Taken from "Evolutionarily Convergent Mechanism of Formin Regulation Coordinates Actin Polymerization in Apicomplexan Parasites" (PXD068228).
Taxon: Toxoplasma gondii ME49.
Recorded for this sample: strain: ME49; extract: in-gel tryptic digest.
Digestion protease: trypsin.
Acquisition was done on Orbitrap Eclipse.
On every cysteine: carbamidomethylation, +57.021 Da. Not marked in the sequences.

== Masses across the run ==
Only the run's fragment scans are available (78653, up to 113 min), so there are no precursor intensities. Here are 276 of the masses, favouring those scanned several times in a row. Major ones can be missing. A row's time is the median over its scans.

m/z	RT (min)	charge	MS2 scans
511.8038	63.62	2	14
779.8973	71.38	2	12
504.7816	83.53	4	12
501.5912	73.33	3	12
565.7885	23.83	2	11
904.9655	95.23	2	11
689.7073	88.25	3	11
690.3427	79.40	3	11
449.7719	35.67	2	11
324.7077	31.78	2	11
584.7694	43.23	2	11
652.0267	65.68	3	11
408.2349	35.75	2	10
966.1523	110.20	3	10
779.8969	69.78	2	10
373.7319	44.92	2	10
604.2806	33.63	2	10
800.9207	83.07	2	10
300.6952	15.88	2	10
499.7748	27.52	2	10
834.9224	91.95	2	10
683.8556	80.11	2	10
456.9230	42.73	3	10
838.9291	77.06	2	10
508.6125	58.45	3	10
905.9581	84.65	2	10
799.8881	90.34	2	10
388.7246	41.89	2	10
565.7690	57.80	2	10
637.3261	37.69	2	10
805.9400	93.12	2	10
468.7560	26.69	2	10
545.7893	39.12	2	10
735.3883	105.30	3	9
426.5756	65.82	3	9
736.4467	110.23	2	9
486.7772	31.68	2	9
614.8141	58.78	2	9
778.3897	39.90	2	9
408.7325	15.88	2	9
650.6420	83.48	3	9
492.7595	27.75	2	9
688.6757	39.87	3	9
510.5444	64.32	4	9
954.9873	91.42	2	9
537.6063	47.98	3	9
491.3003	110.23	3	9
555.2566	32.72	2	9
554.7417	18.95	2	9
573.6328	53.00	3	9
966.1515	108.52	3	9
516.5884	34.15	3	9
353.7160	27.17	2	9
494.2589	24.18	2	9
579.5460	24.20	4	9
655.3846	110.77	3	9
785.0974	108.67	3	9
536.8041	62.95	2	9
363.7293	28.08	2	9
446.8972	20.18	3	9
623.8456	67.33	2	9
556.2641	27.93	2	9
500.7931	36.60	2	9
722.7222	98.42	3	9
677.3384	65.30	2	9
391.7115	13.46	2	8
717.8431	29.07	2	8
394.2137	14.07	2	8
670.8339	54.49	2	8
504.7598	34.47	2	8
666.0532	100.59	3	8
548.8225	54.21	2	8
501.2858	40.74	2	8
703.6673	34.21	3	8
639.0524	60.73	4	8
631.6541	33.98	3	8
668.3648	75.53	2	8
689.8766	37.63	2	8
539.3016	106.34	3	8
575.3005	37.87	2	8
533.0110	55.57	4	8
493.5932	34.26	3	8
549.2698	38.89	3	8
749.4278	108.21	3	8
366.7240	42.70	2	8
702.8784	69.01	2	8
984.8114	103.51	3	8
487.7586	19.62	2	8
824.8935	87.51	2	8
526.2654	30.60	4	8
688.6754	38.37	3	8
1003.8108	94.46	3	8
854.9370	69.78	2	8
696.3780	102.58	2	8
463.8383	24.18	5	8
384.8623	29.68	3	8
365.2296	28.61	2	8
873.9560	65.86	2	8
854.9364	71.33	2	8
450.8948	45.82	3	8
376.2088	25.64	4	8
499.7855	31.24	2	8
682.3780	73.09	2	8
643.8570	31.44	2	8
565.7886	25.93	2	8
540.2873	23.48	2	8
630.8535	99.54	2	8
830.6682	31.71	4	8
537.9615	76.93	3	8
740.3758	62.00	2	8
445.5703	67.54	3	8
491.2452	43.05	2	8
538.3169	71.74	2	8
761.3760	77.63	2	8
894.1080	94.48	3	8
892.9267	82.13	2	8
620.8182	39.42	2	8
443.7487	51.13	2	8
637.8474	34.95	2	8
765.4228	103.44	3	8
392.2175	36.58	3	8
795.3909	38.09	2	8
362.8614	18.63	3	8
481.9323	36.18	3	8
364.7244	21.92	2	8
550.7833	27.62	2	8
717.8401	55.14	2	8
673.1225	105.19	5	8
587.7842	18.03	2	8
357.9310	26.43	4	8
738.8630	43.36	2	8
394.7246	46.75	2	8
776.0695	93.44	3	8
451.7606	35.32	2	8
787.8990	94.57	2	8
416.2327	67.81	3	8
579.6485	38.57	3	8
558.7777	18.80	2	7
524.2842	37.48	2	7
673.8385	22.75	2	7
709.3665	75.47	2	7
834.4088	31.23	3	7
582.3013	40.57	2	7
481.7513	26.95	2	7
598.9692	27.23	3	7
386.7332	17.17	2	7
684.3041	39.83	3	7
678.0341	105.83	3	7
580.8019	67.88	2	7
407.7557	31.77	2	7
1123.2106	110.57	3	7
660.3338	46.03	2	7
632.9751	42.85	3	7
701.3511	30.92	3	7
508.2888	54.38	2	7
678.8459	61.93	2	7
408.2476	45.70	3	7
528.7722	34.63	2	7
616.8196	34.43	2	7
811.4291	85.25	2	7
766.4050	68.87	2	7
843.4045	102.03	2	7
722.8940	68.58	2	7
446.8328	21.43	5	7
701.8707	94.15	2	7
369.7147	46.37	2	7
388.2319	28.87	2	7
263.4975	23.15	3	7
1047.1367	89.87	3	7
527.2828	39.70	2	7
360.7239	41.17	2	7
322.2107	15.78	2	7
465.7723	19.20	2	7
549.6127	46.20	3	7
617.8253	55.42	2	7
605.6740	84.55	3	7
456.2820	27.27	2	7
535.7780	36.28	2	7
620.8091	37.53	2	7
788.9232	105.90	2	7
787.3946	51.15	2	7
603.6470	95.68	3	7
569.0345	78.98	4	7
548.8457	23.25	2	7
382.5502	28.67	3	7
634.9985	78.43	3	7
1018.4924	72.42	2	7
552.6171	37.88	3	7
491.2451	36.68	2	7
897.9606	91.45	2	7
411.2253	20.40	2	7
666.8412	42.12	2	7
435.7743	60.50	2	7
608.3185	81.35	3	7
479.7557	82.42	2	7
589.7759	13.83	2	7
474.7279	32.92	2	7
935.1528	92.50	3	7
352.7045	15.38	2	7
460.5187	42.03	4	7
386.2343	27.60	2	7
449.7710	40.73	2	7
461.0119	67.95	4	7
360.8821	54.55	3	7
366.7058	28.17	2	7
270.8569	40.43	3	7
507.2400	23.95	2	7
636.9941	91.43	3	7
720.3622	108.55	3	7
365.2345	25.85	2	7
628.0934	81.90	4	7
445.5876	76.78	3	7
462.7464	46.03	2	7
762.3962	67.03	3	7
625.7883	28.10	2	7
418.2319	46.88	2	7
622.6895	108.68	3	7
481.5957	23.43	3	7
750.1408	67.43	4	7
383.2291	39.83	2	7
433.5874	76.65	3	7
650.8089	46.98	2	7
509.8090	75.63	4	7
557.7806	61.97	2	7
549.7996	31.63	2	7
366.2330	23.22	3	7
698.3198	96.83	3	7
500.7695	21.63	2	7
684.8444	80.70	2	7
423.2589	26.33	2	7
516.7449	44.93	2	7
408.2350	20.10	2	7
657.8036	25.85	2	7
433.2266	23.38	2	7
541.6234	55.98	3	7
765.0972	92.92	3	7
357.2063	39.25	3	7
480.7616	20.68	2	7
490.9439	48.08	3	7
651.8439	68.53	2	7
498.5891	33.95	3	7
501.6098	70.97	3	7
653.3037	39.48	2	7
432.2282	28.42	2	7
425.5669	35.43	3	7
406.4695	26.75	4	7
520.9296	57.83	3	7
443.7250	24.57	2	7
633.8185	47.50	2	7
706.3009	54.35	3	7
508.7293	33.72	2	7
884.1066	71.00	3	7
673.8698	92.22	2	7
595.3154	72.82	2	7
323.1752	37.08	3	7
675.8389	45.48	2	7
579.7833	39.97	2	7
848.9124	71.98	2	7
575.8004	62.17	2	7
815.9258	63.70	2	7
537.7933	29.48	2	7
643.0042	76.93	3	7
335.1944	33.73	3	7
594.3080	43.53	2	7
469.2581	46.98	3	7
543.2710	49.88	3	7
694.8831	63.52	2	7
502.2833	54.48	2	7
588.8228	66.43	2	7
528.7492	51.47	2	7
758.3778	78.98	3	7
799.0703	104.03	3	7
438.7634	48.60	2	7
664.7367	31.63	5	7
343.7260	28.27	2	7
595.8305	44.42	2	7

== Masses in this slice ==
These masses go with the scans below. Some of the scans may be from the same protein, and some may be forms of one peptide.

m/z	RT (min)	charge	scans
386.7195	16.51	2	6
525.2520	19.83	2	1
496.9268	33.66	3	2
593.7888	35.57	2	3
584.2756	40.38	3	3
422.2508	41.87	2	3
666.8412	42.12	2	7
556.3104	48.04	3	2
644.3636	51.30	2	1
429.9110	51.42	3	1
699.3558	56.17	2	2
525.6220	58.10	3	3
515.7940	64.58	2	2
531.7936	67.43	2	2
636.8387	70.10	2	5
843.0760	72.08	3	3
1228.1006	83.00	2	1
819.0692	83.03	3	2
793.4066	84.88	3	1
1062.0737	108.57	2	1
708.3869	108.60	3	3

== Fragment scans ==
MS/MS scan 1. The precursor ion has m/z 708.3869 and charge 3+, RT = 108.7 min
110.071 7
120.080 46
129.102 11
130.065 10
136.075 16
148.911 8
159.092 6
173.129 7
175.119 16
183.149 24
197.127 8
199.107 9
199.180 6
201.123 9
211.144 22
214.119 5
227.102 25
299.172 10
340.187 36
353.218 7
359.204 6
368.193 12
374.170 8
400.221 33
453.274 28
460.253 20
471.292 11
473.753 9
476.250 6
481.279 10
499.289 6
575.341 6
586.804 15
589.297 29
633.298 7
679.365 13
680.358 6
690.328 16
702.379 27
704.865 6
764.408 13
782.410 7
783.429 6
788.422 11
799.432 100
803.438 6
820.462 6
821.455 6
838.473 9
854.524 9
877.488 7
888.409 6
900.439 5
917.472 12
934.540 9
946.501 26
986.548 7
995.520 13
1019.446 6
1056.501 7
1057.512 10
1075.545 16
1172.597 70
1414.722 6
Peak identities: 175.119 [y1], 359.204 [y3], 460.253 [y4], 589.297 [y5], 702.379 [y6], 799.432 [y7], 400.221 [y7++], 946.501 [y8], 473.753 [y8++], 1075.545 [y9], 1172.597 [y10], 586.804 [y10++], 1414.722 [y12], 764.408 [y13++], 299.172 [b3], 499.289 [b5], 838.473 [b8], 782.410 [y7-NH3], 368.193 [b4-H2O], 481.279 [b5-H2O], 820.462 [b8-H2O], 471.292 [a5], 173.129 [int. SI-CO], 183.149 [int. IP-CO], 199.107 [int. TP], 201.123 [int. SI], 211.144 [int. IP], 227.102 [int. PE], 340.187 [int. PLE], 374.170 [int. PEF], 453.274 [int. IPLE], 679.365 [int. PLELPE], 120.080 [immonium F]
Peptide call: LGQSIPLELPEFPLETPSR
Chance of being right: 99%
Source protein: Uncharacterized protein (TGME49_230340, S8GB40)

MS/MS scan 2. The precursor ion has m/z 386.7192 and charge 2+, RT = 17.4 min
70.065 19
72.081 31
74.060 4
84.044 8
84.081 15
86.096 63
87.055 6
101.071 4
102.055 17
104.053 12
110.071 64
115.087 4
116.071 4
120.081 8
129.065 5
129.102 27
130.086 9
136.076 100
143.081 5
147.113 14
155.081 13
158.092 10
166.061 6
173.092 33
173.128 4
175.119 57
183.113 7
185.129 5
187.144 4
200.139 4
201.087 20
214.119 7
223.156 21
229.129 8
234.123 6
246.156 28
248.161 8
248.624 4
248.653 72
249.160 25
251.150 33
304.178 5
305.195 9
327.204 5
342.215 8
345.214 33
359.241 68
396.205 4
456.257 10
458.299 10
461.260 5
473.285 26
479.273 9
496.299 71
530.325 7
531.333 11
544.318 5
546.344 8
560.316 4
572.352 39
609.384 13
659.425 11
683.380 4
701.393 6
Peak identities: 175.119 [y1], 246.156 [y2], 359.241 [y3], 473.285 [y4], 572.352 [y5], 701.393 [y6], 201.087 [b2], 158.092 [y1-NH3], 229.129 [y2-NH3], 342.215 [y3-NH3], 456.257 [y4-NH3], 683.380 [y6-H2O], 173.092 [a2], 327.204 [int. VNL], 72.081 [immonium V], 84.044 [immonium E-H2O], 86.096 [immonium L/I], 87.055 [immonium N], 102.055 [immonium E]
Peptide call: AEVNLAR
Chance of being right: 99%
Source protein: Uncharacterized protein (TGME49_230340, S8GB40)

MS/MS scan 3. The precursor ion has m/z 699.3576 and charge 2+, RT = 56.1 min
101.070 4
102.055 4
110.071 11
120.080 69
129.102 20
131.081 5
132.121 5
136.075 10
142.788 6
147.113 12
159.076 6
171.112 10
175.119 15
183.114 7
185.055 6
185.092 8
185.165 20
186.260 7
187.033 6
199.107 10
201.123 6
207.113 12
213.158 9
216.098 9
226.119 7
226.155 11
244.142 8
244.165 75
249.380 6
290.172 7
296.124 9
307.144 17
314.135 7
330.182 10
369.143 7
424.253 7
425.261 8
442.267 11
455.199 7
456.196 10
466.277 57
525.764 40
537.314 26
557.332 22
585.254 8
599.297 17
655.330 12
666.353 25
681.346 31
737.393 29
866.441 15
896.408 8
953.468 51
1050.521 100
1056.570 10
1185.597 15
Peak identities: 175.119 [y1], 466.277 [y4], 537.314 [y5], 666.353 [y6], 737.393 [y7], 866.441 [y8], 953.468 [y9], 1050.521 [y10], 525.764 [y10++], 599.297 [y11++], 201.123 [b2], 183.114 [b2-H2O], 330.182 [b3-H2O], 185.092 [int. PS], 296.124 [int. PSE-H2O], 314.135 [int. PSE], 585.254 [int. PSEAEA], 102.055 [immonium E], 120.080 [immonium F]
Peptide call: LSFPSEAEAPPPR
Chance of being right: 99%
Source protein: Uncharacterized protein (TGME49_230340, S8GB40)

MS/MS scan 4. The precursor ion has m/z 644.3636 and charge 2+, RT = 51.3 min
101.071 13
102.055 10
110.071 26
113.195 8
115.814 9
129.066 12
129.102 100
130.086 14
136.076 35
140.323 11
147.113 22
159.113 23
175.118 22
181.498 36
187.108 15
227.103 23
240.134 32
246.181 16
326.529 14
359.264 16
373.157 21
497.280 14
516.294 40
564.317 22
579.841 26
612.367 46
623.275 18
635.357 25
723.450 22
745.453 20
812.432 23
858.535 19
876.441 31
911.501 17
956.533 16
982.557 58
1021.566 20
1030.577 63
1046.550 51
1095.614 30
Peak identities: 147.113 [y1], 246.181 [y2], 359.264 [y3], 745.453 [y7], 858.535 [y8], 1030.577 [y10], 579.841 [y11++], 129.102 [y1-H2O], 130.086 [y1-NH3], 956.533 [y9-NH3], 240.134 [b2-H2O], 102.055 [a1], 635.357 [precursor-H2O++]
Peptide call: EKGDLSADLLVK
Chance of being right: 99%
Source protein: Uncharacterized protein (TGME49_230340, S8GB40)

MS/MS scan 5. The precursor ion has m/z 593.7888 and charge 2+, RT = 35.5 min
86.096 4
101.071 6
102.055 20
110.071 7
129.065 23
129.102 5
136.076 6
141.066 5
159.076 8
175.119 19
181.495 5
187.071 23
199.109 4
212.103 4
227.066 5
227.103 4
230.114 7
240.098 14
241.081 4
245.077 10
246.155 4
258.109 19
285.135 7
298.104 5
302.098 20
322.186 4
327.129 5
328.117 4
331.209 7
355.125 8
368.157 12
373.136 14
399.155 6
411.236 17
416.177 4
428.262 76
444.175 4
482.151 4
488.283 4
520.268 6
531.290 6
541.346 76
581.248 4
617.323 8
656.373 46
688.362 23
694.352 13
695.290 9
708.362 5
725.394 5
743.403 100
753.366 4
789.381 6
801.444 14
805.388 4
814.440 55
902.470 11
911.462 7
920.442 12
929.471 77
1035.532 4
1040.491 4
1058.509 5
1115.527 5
Peak identities: 175.119 [y1], 331.209 [y3], 428.262 [y4], 541.346 [y5], 656.373 [y6], 743.403 [y7], 814.440 [y8], 929.471 [y9], 1058.509 [y10], 1115.527 [y11], 129.065 [b2], 258.109 [b3], 373.136 [b4], 444.175 [b5], 411.236 [y4-NH3], 725.394 [y7-H2O], 911.462 [y9-H2O], 1040.491 [y10-H2O], 240.098 [b3-H2O], 355.125 [b4-H2O], 101.071 [a2], 230.114 [a3], 416.177 [a5], 141.066 [int. AS-H2O], 159.076 [int. AS], 187.071 [int. GE], 227.066 [int. ED-H2O], 245.077 [int. ED], 302.098 [int. GED], 86.096 [immonium L/I], 102.055 [immonium E]
Peptide call: AGEDASDLPGVR
Chance of being right: 99%
Source protein: Uncharacterized protein (TGME49_230340, S8GB40)

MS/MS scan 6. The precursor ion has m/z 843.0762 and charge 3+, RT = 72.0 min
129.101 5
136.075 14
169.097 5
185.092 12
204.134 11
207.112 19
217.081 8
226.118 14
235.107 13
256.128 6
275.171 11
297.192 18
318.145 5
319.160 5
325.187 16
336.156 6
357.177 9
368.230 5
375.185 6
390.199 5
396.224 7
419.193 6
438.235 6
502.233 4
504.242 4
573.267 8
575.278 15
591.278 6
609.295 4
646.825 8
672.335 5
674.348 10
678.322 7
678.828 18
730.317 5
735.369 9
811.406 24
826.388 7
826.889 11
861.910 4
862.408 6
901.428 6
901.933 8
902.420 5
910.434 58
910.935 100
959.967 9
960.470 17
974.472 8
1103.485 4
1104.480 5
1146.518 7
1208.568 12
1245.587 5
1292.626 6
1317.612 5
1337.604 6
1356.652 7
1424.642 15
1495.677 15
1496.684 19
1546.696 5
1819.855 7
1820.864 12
Peak identities: 204.134 [y2], 275.171 [y3], 390.199 [y4], 504.242 [y5], 575.278 [y6], 674.348 [y7], 811.406 [y8], 974.472 [y9], 1208.568 [y11], 1337.604 [y12], 1424.642 [y13], 1495.677 [y14], 826.388 [y16++], 861.910 [y17++], 1819.855 [y18], 910.434 [y18++], 959.967 [y19++], 235.107 [b2], 336.156 [b3], 609.295 [b6], 129.101 [y1-H2O], 901.428 [y18-H2O++], 318.145 [b3-H2O], 419.193 [b4-H2O], 591.278 [b6-H2O], 207.112 [a2], 169.097 [int. PA], 217.081 [int. SE], 226.118 [int. PAG], 325.187 [int. VPAG], 375.185 [int. TTTA], 396.224 [int. PAGVA], 136.075 [immonium Y], 826.889 [y16++ M+1], 862.408 [y17++ M+1], 901.933 [y18-H2O++ M+1], 910.935 [y18++ M+1], 960.470 [y19++ M+1], 1496.684 [y14 M+1], 1820.864 [y18 M+1]
Peptide call: AYTTTAVPAGVASESFYHVANDAGK
Chance of being right: 99%
Source protein: Uncharacterized protein (TGME49_230340, S8GB40)

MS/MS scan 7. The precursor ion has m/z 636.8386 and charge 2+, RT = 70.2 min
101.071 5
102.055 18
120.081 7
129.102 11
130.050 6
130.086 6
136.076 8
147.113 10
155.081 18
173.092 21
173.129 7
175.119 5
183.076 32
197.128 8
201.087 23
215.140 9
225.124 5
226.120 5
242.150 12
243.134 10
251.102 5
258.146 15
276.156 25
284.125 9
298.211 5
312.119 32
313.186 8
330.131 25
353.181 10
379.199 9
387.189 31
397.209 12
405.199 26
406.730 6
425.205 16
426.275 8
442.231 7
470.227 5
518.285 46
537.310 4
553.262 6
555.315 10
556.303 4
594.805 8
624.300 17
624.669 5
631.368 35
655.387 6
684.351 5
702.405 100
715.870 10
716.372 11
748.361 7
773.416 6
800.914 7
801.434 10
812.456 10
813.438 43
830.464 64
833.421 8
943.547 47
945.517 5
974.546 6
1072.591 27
Peak identities: 147.113 [y1], 276.156 [y2], 405.199 [y3], 518.285 [y4], 631.368 [y5], 702.405 [y6], 830.464 [y7], 943.547 [y8], 1072.591 [y9], 201.087 [b2], 330.131 [b3], 129.102 [y1-H2O], 130.086 [y1-NH3], 258.146 [y2-H2O], 387.189 [y3-H2O], 812.456 [y7-H2O], 813.438 [y7-NH3], 406.730 [y7-H2O++], 183.076 [b2-H2O], 312.119 [b3-H2O], 425.205 [b4-H2O], 553.262 [b5-H2O], 624.300 [b6-H2O], 102.055 [a1], 173.092 [a2], 215.140 [int. EL-CO], 225.124 [int. EL-H2O], 242.150 [int. LQ], 243.134 [int. EL], 298.211 [int. ALI], 313.186 [int. LQA], 426.275 [int. LQAL], 442.231 [int. AELQ], 101.071 [immonium Q]
Peptide call: EAELQALIEEK
Chance of being right: 99%
Source protein: Uncharacterized protein (TGME49_230340, S8GB40)

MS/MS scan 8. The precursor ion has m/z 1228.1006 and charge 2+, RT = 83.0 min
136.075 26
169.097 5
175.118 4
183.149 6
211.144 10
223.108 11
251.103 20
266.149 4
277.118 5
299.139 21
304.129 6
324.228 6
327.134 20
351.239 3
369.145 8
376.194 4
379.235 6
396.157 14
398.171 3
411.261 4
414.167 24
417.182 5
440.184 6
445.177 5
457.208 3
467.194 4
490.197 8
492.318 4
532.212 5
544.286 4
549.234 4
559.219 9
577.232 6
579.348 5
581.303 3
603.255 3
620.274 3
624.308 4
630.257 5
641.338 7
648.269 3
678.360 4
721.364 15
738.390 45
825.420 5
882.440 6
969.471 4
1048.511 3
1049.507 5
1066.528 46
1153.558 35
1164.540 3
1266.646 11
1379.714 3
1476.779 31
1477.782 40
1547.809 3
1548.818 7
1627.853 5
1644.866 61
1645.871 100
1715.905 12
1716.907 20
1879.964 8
Peak identities: 175.118 [y1], 376.194 [y4], 544.286 [y6], 641.338 [y7], 738.390 [y8], 825.420 [y9], 882.440 [y10], 969.471 [y11], 1066.528 [y12], 1153.558 [y13], 1266.646 [y14], 1379.714 [y15], 1476.779 [y16], 1547.809 [y17], 1644.866 [y18], 1715.905 [y19], 251.103 [b2], 414.167 [b3], 577.232 [b4], 624.308 [y7-NH3], 721.364 [y8-NH3], 1048.511 [y12-H2O], 1049.507 [y12-NH3], 1627.853 [y18-NH3], 396.157 [b3-H2O], 559.219 [b4-H2O], 223.108 [a2], 549.234 [a4], 169.097 [int. AP], 183.149 [int. PL-CO], 211.144 [int. PL], 266.149 [int. PAP], 299.139 [int. YY-CO], 324.228 [int. PLL], 327.134 [int. YY], 379.235 [int. PAPL], 398.171 [int. YYA], 411.261 [int. PLLS], 490.197 [int. YYY], 492.318 [int. PAPLL], 579.348 [int. PAPLLS], 136.075 [immonium Y], 1477.782 [y16 M+1], 1645.871 [y18 M+1], 1716.907 [y19 M+1]
Peptide call: SYYYYAPAPLLSPSGSPPPAGGSR
Chance of being right: 99%
Source protein: Uncharacterized protein (TGME49_230340, S8GB40)

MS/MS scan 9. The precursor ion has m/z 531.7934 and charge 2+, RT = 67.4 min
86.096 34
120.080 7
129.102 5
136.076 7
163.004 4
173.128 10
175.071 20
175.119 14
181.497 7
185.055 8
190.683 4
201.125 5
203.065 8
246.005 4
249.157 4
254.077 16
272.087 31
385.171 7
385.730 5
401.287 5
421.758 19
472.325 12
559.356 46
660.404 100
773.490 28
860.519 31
Peak identities: 175.119 [y1], 401.287 [y3], 472.325 [y4], 559.356 [y5], 660.404 [y6], 773.490 [y7], 860.519 [y8], 203.065 [b2], 421.758 [y8-H2O++], 185.055 [b2-H2O], 272.087 [b3-H2O], 385.171 [b4-H2O], 175.071 [a2], 173.128 [int. SL-CO], 201.125 [int. SL], 86.096 [immonium L/I]
Peptide call: DSSLTSALLR
Chance of being right: 99%
Source protein: Uncharacterized protein (TGME49_230340, S8GB40)

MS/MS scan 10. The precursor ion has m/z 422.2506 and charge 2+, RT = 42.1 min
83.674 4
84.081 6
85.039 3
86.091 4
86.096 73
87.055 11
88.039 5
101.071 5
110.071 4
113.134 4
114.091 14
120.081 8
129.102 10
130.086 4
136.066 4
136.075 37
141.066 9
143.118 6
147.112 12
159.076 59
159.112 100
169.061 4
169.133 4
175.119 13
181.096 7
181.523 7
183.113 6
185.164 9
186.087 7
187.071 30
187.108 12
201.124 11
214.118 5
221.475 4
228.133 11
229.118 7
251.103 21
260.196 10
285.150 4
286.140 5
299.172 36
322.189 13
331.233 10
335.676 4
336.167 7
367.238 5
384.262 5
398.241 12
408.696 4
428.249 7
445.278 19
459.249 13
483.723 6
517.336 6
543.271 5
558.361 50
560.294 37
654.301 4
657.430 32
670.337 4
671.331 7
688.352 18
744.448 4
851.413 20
Peak identities: 147.112 [y1], 260.196 [y2], 331.233 [y3], 445.278 [y4], 558.361 [y5], 657.430 [y6], 187.071 [b2], 286.140 [b3], 129.102 [y1-H2O], 130.086 [y1-NH3], 428.249 [y4-NH3], 169.061 [b2-H2O], 88.039 [a1], 159.076 [a2], 299.172 [int. INA], 398.241 [int. AVIN], 84.081 [immonium K-NH3], 86.096 [immonium L/I], 87.055 [immonium N]
Peptide call: DAVINALK
Chance of being right: 99%
Source protein: Uncharacterized protein (TGME49_230340, S8GB40)

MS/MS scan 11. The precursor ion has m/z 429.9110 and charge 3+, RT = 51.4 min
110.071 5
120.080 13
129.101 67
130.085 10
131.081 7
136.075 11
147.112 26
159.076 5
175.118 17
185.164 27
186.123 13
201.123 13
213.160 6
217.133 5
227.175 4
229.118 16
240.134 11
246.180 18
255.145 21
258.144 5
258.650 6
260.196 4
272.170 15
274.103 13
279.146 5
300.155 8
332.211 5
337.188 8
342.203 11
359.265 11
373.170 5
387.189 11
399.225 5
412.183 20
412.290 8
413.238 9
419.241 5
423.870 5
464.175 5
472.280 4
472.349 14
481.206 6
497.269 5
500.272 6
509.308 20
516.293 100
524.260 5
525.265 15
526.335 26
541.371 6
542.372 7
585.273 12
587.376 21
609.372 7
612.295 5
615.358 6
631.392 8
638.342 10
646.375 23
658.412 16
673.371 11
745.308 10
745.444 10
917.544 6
Same neutral mass as scan 4, in a different charge state and at about the same time. Recurring here: scan 4's y1, y2, y3 and y7.
Peak identities: 147.112 [y1], 246.180 [y2], 359.265 [y3], 472.349 [y4], 587.376 [y5], 658.412 [y6], 745.444 [y7], 258.144 [b2], 129.101 [y1-H2O], 130.085 [y1-NH3], 240.134 [b2-H2O], 412.183 [b4-H2O], 525.265 [b5-H2O], 612.295 [b6-H2O], 274.103 [int. SAD], 300.155 [int. ADL], 342.203 [int. DLL], 373.170 [int. GDLS], 387.189 [int. DLSA], 413.238 [int. ADLL]
Peptide call: EKGDLSADLLVK
Chance of being right: 99%
Source protein: Uncharacterized protein (TGME49_230340, S8GB40)

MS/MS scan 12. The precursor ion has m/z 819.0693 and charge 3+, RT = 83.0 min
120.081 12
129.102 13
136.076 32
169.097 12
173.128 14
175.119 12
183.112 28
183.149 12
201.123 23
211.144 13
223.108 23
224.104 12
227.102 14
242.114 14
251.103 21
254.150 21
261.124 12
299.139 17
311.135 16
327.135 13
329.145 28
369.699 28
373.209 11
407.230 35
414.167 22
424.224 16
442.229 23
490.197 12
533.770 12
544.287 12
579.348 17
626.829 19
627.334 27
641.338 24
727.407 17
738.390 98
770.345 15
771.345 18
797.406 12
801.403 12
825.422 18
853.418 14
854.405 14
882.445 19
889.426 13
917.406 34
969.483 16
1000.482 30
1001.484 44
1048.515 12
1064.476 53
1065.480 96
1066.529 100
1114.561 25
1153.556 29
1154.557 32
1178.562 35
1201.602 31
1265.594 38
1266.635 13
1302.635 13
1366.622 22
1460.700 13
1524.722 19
The same neutral mass as scan 8, in a different charge state and at about the same time. Recurring here: that scan's y7, y8, y9, y10, y11, y12, y13 and y14.
Peak identities: 175.119 [y1], 544.287 [y6], 641.338 [y7], 738.390 [y8], 369.699 [y8++], 825.422 [y9], 882.445 [y10], 969.483 [y11], 1066.529 [y12], 533.770 [y12++], 1153.556 [y13], 1266.635 [y14], 251.103 [b2], 414.167 [b3], 1302.635 [b11], 1048.515 [y12-H2O], 223.108 [a2], 224.104 [int. PSG-H2O], 242.114 [int. PSG], 329.145 [int. SPSG], 490.197 [int. YYY], 579.348 [int. PAPLLS], 136.076 [immonium Y], 1154.557 [y13 M+1]
Peptide call: SYYYYAPAPLLSPSGSPPPAGGSR
Chance of being right: 99%
Source protein: Uncharacterized protein (TGME49_230340, S8GB40)

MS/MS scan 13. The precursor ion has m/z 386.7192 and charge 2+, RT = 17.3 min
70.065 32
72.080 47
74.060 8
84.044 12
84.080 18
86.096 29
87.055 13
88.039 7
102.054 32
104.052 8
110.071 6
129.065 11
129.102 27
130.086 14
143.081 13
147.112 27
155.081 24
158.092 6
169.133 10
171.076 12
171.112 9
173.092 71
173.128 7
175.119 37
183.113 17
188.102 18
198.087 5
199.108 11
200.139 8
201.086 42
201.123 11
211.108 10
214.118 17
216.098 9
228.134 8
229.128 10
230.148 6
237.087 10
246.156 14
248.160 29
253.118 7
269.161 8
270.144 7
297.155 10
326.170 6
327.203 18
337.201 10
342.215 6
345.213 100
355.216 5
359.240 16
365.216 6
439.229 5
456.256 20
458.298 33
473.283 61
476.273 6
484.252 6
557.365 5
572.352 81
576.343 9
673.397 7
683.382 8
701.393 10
The same precursor as scan 2 and at about the same time. Recurring here: that scan's b2, y1, y2, y3, y4, y5 and y6.
Peak identities: 175.119 [y1], 246.156 [y2], 359.240 [y3], 473.283 [y4], 572.352 [y5], 701.393 [y6], 201.086 [b2], 158.092 [y1-NH3], 229.128 [y2-NH3], 342.215 [y3-NH3], 456.256 [y4-NH3], 683.382 [y6-H2O], 173.092 [a2], 327.203 [int. VNL], 72.080 [immonium V], 84.044 [immonium E-H2O], 86.096 [immonium L/I], 87.055 [immonium N], 102.054 [immonium E]
Peptide call: AEVNLAR
Chance of being right: 99%
Source protein: Uncharacterized protein (TGME49_230340, S8GB40)

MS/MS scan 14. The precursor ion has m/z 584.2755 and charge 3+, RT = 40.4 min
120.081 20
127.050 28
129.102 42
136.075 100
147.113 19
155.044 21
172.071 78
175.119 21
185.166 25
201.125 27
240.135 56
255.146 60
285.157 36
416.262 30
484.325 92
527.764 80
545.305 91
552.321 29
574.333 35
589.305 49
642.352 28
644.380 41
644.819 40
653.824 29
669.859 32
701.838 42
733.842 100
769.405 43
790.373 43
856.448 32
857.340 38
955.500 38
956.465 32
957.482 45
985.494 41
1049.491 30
Peak identities: 175.119 [y1], 416.262 [y3], 545.305 [y4], 644.380 [y5], 1049.491 [y8], 589.305 [y9++], 653.824 [y10++], 733.842 [y11++], 790.373 [y12++], 172.071 [b2], 285.157 [b3], 985.494 [y8-CH4SO], 644.819 [y10-H2O++], 701.838 [y11-CH4SO++], 155.044 [b2-NH3]
Peptide call: GNLCEKEM(ox)EVEQLR
Chance of being right: 99%
Source protein: Uncharacterized protein (TGME49_230340, S8GB40)

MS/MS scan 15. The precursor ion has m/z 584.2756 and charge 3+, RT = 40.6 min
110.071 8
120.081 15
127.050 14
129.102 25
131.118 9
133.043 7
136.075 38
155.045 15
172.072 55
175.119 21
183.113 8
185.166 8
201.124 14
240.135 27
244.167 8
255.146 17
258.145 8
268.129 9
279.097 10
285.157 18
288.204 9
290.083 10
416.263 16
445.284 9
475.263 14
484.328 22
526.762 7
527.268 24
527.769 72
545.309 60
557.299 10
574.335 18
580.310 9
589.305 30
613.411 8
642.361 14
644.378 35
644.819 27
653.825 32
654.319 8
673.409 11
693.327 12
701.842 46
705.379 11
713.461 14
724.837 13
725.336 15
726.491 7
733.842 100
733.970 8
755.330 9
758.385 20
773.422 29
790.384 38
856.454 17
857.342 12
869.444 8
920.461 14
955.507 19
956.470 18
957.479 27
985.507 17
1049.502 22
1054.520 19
Same precursor as scan 14 and at about the same time. Recurring here: that scan's y3, y4, y5, y8, y9++, y10++, y11++ and y12++.
Peak identities: 175.119 [y1], 288.204 [y2], 416.263 [y3], 545.309 [y4], 644.378 [y5], 773.422 [y6], 920.461 [y7], 1049.502 [y8], 589.305 [y9++], 653.825 [y10++], 733.842 [y11++], 790.384 [y12++], 172.072 [b2], 285.157 [b3], 856.454 [y7-CH4SO], 985.507 [y8-CH4SO], 644.819 [y10-H2O++], 701.842 [y11-CH4SO++], 724.837 [y11-H2O++], 725.336 [y11-NH3++], 758.385 [y12-CH4SO++], 155.045 [b2-NH3], 268.129 [b3-NH3], 240.135 [int. EK-H2O], 258.145 [int. EK], 290.083 [int. CE], 133.043 [immonium C(cam)]
Peptide call: GNLCEKEM(ox)EVEQLR
Chance of being right: 99%
Source protein: Uncharacterized protein (TGME49_230340, S8GB40)

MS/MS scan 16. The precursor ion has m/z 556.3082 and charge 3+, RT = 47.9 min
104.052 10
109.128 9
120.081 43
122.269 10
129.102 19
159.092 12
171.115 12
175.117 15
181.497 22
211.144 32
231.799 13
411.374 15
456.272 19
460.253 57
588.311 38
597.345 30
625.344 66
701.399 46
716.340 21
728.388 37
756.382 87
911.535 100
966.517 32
Peak identities: 175.117 [y1], 460.253 [y4], 588.311 [y5], 701.399 [y6], 911.535 [y8], 456.272 [y8++], 625.344 [b7], 756.382 [b8], 966.517 [b10], 597.345 [a7], 728.388 [a8], 211.144 [int. PL], 104.052 [immonium M]
Peptide call: RPASAAAMPLLQPSTR
Chance of being right: 90%
Source protein: Uncharacterized protein (TGME49_230340, S8GB40)

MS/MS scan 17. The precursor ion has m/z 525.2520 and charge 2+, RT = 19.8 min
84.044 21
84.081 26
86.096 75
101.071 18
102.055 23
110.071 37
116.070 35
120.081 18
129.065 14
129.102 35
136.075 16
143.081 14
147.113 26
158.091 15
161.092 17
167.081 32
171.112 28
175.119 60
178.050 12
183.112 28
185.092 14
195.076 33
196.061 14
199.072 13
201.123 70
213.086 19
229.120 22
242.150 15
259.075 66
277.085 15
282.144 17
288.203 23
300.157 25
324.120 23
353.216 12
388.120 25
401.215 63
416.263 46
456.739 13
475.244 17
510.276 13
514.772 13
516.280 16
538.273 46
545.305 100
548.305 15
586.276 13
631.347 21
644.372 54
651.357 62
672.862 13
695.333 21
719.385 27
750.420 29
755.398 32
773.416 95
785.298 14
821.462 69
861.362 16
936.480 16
Relative to scan 14, this peptide measures about 701.32 Da lighter. Recurring here: that scan's y1, y3, y4 and y5.
Peak identities: 175.119 [y1], 288.203 [y2], 416.263 [y3], 545.305 [y4], 644.372 [y5], 773.416 [y6], 277.085 [b2], 158.091 [y1-NH3], 755.398 [y6-H2O], 213.086 [b2-CH4SO], 259.075 [b2-H2O], 388.120 [b3-H2O], 102.055 [a1], 84.044 [immonium E-H2O], 86.096 [immonium L/I], 101.071 [immonium Q]
Peptide call: EM(ox)EVEQLR
Chance of being right: 99%
Source protein: Uncharacterized protein (TGME49_230340, S8GB40)

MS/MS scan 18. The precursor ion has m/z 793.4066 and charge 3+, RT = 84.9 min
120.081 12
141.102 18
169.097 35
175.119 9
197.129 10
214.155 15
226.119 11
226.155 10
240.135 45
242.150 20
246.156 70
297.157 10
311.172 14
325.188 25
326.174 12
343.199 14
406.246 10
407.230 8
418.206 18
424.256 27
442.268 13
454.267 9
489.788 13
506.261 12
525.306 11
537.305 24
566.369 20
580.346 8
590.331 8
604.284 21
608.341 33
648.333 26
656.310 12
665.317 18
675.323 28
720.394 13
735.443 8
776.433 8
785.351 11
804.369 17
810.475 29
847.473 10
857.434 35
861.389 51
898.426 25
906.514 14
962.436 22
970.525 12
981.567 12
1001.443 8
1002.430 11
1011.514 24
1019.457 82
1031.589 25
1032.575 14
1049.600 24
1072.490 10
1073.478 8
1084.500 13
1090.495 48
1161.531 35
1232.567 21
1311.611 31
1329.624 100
Peak identities: 175.119 [y1], 246.156 [y2], 418.206 [y4], 604.284 [y5], 675.323 [y6], 804.369 [y7], 861.389 [y8], 962.436 [y9], 1019.457 [y10], 1090.495 [y11], 1161.531 [y12], 1232.567 [y13], 1329.624 [y14], 665.317 [y14++], 242.150 [b2], 343.199 [b3], 442.268 [b4], 810.475 [b8], 1049.600 [b11], 1001.443 [y10-H2O], 1002.430 [y10-NH3], 1072.490 [y11-H2O], 1311.611 [y14-H2O], 656.310 [y14-H2O++], 325.188 [b3-H2O], 326.174 [b3-NH3], 424.256 [b4-H2O], 735.443 [b7-H2O], 1031.589 [b11-H2O], 1032.575 [b11-NH3], 214.155 [a2], 141.102 [int. PA-CO], 169.097 [int. PA], 197.129 [int. VP], 226.119 [int. GPA], 240.135 [int. PAA], 297.157 [int. GPAA], 311.172 [int. AAPA], 537.305 [int. PTLGPA]
Peptide call: QLTVPTLGPAAPAAAGTGEAWGDAR
Chance of being right: 99%
Source protein: Uncharacterized protein (TGME49_230340, S8GB40)

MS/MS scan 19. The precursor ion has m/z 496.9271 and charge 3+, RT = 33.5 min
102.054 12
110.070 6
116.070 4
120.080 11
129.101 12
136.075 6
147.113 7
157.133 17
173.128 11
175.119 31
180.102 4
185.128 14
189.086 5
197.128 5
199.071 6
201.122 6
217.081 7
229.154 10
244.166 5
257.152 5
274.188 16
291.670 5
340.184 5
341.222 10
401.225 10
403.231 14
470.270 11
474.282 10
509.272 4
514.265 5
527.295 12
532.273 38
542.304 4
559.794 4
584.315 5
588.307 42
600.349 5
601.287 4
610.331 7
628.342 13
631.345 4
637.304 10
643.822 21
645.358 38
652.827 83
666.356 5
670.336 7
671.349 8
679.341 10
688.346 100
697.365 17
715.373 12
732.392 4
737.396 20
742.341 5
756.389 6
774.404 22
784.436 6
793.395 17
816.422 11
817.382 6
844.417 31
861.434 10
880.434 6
Peak identities: 175.119 [y1], 274.188 [y2], 403.231 [y3], 532.273 [y4], 645.358 [y5], 774.404 [y6], 861.434 [y7], 470.270 [b4], 527.295 [b5], 628.342 [b6], 715.373 [b7], 844.417 [b8], 514.265 [y4-H2O], 756.389 [y6-H2O], 601.287 [y11-H2O++], 610.331 [b6-H2O], 697.365 [b7-H2O], 600.349 [a6], 816.422 [a8], 102.054 [immonium E]
Peptide call: RIAEGTSELEEVR
Chance of being right: 99%
Source protein: Uncharacterized protein (TGME49_230340, S8GB40)

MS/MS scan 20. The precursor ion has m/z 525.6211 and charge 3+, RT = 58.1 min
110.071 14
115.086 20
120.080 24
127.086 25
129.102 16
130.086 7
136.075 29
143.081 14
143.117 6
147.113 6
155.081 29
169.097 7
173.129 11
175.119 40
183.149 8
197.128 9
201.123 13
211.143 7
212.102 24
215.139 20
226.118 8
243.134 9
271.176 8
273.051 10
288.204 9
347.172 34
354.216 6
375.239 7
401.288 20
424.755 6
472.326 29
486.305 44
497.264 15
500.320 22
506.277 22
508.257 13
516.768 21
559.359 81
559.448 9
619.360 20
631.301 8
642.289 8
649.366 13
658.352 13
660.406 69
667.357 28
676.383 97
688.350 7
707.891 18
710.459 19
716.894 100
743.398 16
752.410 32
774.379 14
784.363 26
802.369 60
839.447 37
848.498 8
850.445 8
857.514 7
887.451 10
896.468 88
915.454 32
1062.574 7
Relative to scan 9, the neutral mass is about 512.27 Da heavier. The peaks in common include that scan's y1, y3, y4, y5 and y6.
Peak identities: 175.119 [y1], 288.204 [y2], 401.288 [y3], 472.326 [y4], 559.359 [y5], 660.406 [y6], 1062.574 [y10], 667.357 [y12++], 716.894 [y13++], 752.410 [y14++], 143.081 [b2], 802.369 [b8], 915.454 [b9], 271.176 [y2-NH3], 658.352 [y12-H2O++], 707.891 [y13-H2O++], 743.398 [y14-H2O++], 784.363 [b8-H2O], 115.086 [a2], 774.379 [a8], 173.129 [int. SL-CO], 197.128 [int. LT-H2O], 201.123 [int. SL], 215.139 [int. LT]
Peptide call: AAVDRDSSLTSALLR
Chance of being right: 99%
Source protein: Uncharacterized protein (TGME49_230340, S8GB40)

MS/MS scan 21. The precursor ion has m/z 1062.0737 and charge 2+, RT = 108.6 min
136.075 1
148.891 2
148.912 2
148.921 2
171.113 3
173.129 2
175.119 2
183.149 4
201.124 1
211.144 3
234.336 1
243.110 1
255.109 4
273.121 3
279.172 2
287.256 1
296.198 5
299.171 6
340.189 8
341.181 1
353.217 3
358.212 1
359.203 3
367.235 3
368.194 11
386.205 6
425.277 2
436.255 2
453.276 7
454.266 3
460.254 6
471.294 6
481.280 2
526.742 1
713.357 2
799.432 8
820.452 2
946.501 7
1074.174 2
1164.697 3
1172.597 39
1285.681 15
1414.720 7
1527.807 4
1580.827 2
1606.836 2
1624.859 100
Same neutral mass as scan 1, in a different charge state and at about the same time. Shared peaks include that scan's b3, y1, y3, y4, y7, y8, y10 and y12.
Peak identities: 175.119 [y1], 359.203 [y3], 460.254 [y4], 799.432 [y7], 946.501 [y8], 1172.597 [y10], 1285.681 [y11], 1414.720 [y12], 1527.807 [y13], 1624.859 [y14], 171.113 [b2], 299.171 [b3], 386.205 [b4], 1606.836 [y14-H2O], 368.194 [b4-H2O], 481.280 [b5-H2O], 820.452 [b8-H2O], 358.212 [a4], 173.129 [int. SI-CO], 183.149 [int. IP-CO], 201.124 [int. SI], 211.144 [int. IP], 255.109 [int. GQS-H2O], 273.121 [int. GQS], 340.189 [int. PLE]
Peptide call: LGQSIPLELPEFPLETPSR
Chance of being right: 99%
Source protein: Uncharacterized protein (TGME49_230340, S8GB40)

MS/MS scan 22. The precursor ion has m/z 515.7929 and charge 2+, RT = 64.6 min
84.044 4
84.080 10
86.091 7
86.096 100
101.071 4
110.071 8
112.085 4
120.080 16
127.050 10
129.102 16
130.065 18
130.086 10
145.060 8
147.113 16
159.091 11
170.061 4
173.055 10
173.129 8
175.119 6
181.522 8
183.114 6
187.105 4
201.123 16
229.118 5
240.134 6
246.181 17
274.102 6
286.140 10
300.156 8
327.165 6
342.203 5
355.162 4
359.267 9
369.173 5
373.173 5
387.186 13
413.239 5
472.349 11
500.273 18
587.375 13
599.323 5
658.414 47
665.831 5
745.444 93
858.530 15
Relative to scan 11, this peptide measures about 257.14 Da lighter. Recurring here: that scan's y1, y2, y3, y4, y5, y6 and y7.
Peak identities: 147.113 [y1], 246.181 [y2], 359.267 [y3], 472.349 [y4], 587.375 [y5], 658.414 [y6], 745.444 [y7], 858.530 [y8], 173.055 [b2], 286.140 [b3], 373.173 [b4], 129.102 [y1-H2O], 130.086 [y1-NH3], 355.162 [b4-H2O], 145.060 [a2], 173.129 [int. LS-CO], 183.114 [int. LS-H2O], 201.123 [int. LS], 229.118 [int. DL], 274.102 [int. SAD], 300.156 [int. ADL], 342.203 [int. DLL], 387.186 [int. DLSA], 413.239 [int. ADLL], 84.080 [immonium K-NH3], 86.096 [immonium L/I]
Peptide call: GDLSADLLVK
Chance of being right: 99%
Source protein: Uncharacterized protein (TGME49_230340, S8GB40)

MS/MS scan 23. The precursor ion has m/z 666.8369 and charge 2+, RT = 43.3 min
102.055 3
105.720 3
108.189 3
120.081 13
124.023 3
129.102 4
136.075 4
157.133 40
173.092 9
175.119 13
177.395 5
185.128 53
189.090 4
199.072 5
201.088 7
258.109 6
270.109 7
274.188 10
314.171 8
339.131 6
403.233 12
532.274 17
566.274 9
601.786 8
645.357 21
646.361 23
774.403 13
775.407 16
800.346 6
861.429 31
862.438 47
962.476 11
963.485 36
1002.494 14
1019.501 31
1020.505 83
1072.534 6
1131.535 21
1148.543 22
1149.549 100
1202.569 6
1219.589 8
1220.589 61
Compared with scan 19, this peptide measures about 156.10 Da lighter. The peaks in common include that scan's y1, y2, y3, y4, y5, y6 and y7. Moved by the same mass: that scan's b4 to 314.171 (b3 here).
Peak identities: 175.119 [y1], 274.188 [y2], 403.233 [y3], 532.274 [y4], 645.357 [y5], 774.403 [y6], 861.429 [y7], 962.476 [y8], 1019.501 [y9], 1148.543 [y10], 1219.589 [y11], 185.128 [b2], 314.171 [b3], 1202.569 [y11-NH3], 601.786 [y11-NH3++], 157.133 [a2], 173.092 [int. AE-CO], 201.088 [int. AE], 258.109 [int. AEG], 102.055 [immonium E]
Peptide call: IAEGTSELEEVR
Chance of being right: 99%
Source protein: Uncharacterized protein (TGME49_230340, S8GB40)

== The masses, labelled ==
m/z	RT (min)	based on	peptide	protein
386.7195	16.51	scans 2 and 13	AEVNLAR	Uncharacterized protein (S8GB40)
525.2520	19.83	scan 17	EM(ox)EVEQLR	Uncharacterized protein (S8GB40)
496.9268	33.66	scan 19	RIAEGTSELEEVR	Uncharacterized protein (S8GB40)
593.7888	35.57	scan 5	AGEDASDLPGVR	Uncharacterized protein (S8GB40)
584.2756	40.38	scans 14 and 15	GNLCEKEM(ox)EVEQLR	Uncharacterized protein (S8GB40)
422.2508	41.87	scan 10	DAVINALK	Uncharacterized protein (S8GB40)
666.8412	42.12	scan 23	IAEGTSELEEVR	Uncharacterized protein (S8GB40)
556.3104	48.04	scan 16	RPASAAAMPLLQPSTR	Uncharacterized protein (S8GB40)
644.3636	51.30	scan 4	EKGDLSADLLVK	Uncharacterized protein (S8GB40)
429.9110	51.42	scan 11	EKGDLSADLLVK	Uncharacterized protein (S8GB40)
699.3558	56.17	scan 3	LSFPSEAEAPPPR	Uncharacterized protein (S8GB40)
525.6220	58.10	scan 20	AAVDRDSSLTSALLR	Uncharacterized protein (S8GB40)
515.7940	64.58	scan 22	GDLSADLLVK	Uncharacterized protein (S8GB40)
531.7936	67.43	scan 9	DSSLTSALLR	Uncharacterized protein (S8GB40)
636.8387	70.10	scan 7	EAELQALIEEK	Uncharacterized protein (S8GB40)
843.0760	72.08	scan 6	AYTTTAVPAGVASESFYHVANDAGK	Uncharacterized protein (S8GB40)
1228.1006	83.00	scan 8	SYYYYAPAPLLSPSGSPPPAGGSR	Uncharacterized protein (S8GB40)
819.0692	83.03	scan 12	SYYYYAPAPLLSPSGSPPPAGGSR	Uncharacterized protein (S8GB40)
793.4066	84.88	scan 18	QLTVPTLGPAAPAAAGTGEAWGDAR	Uncharacterized protein (S8GB40)
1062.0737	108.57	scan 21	LGQSIPLELPEFPLETPSR	Uncharacterized protein (S8GB40)
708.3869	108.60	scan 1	LGQSIPLELPEFPLETPSR	Uncharacterized protein (S8GB40)

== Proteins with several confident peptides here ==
- Scans 1, 2, 3, 4, 5, 6, 7, 8, 9, 10, 11, 12, 13, 14, 15, 16, 17, 18, 19, 20, 21, 22 and 23: 18 peptides of Uncharacterized protein (TGME49_230340, S8GB40). These scans cover residues 129-141, 144-162, 232-296, 315-339, 346-360, 362-372, 387-399, 403-423 and 425-456 of its 949 residues.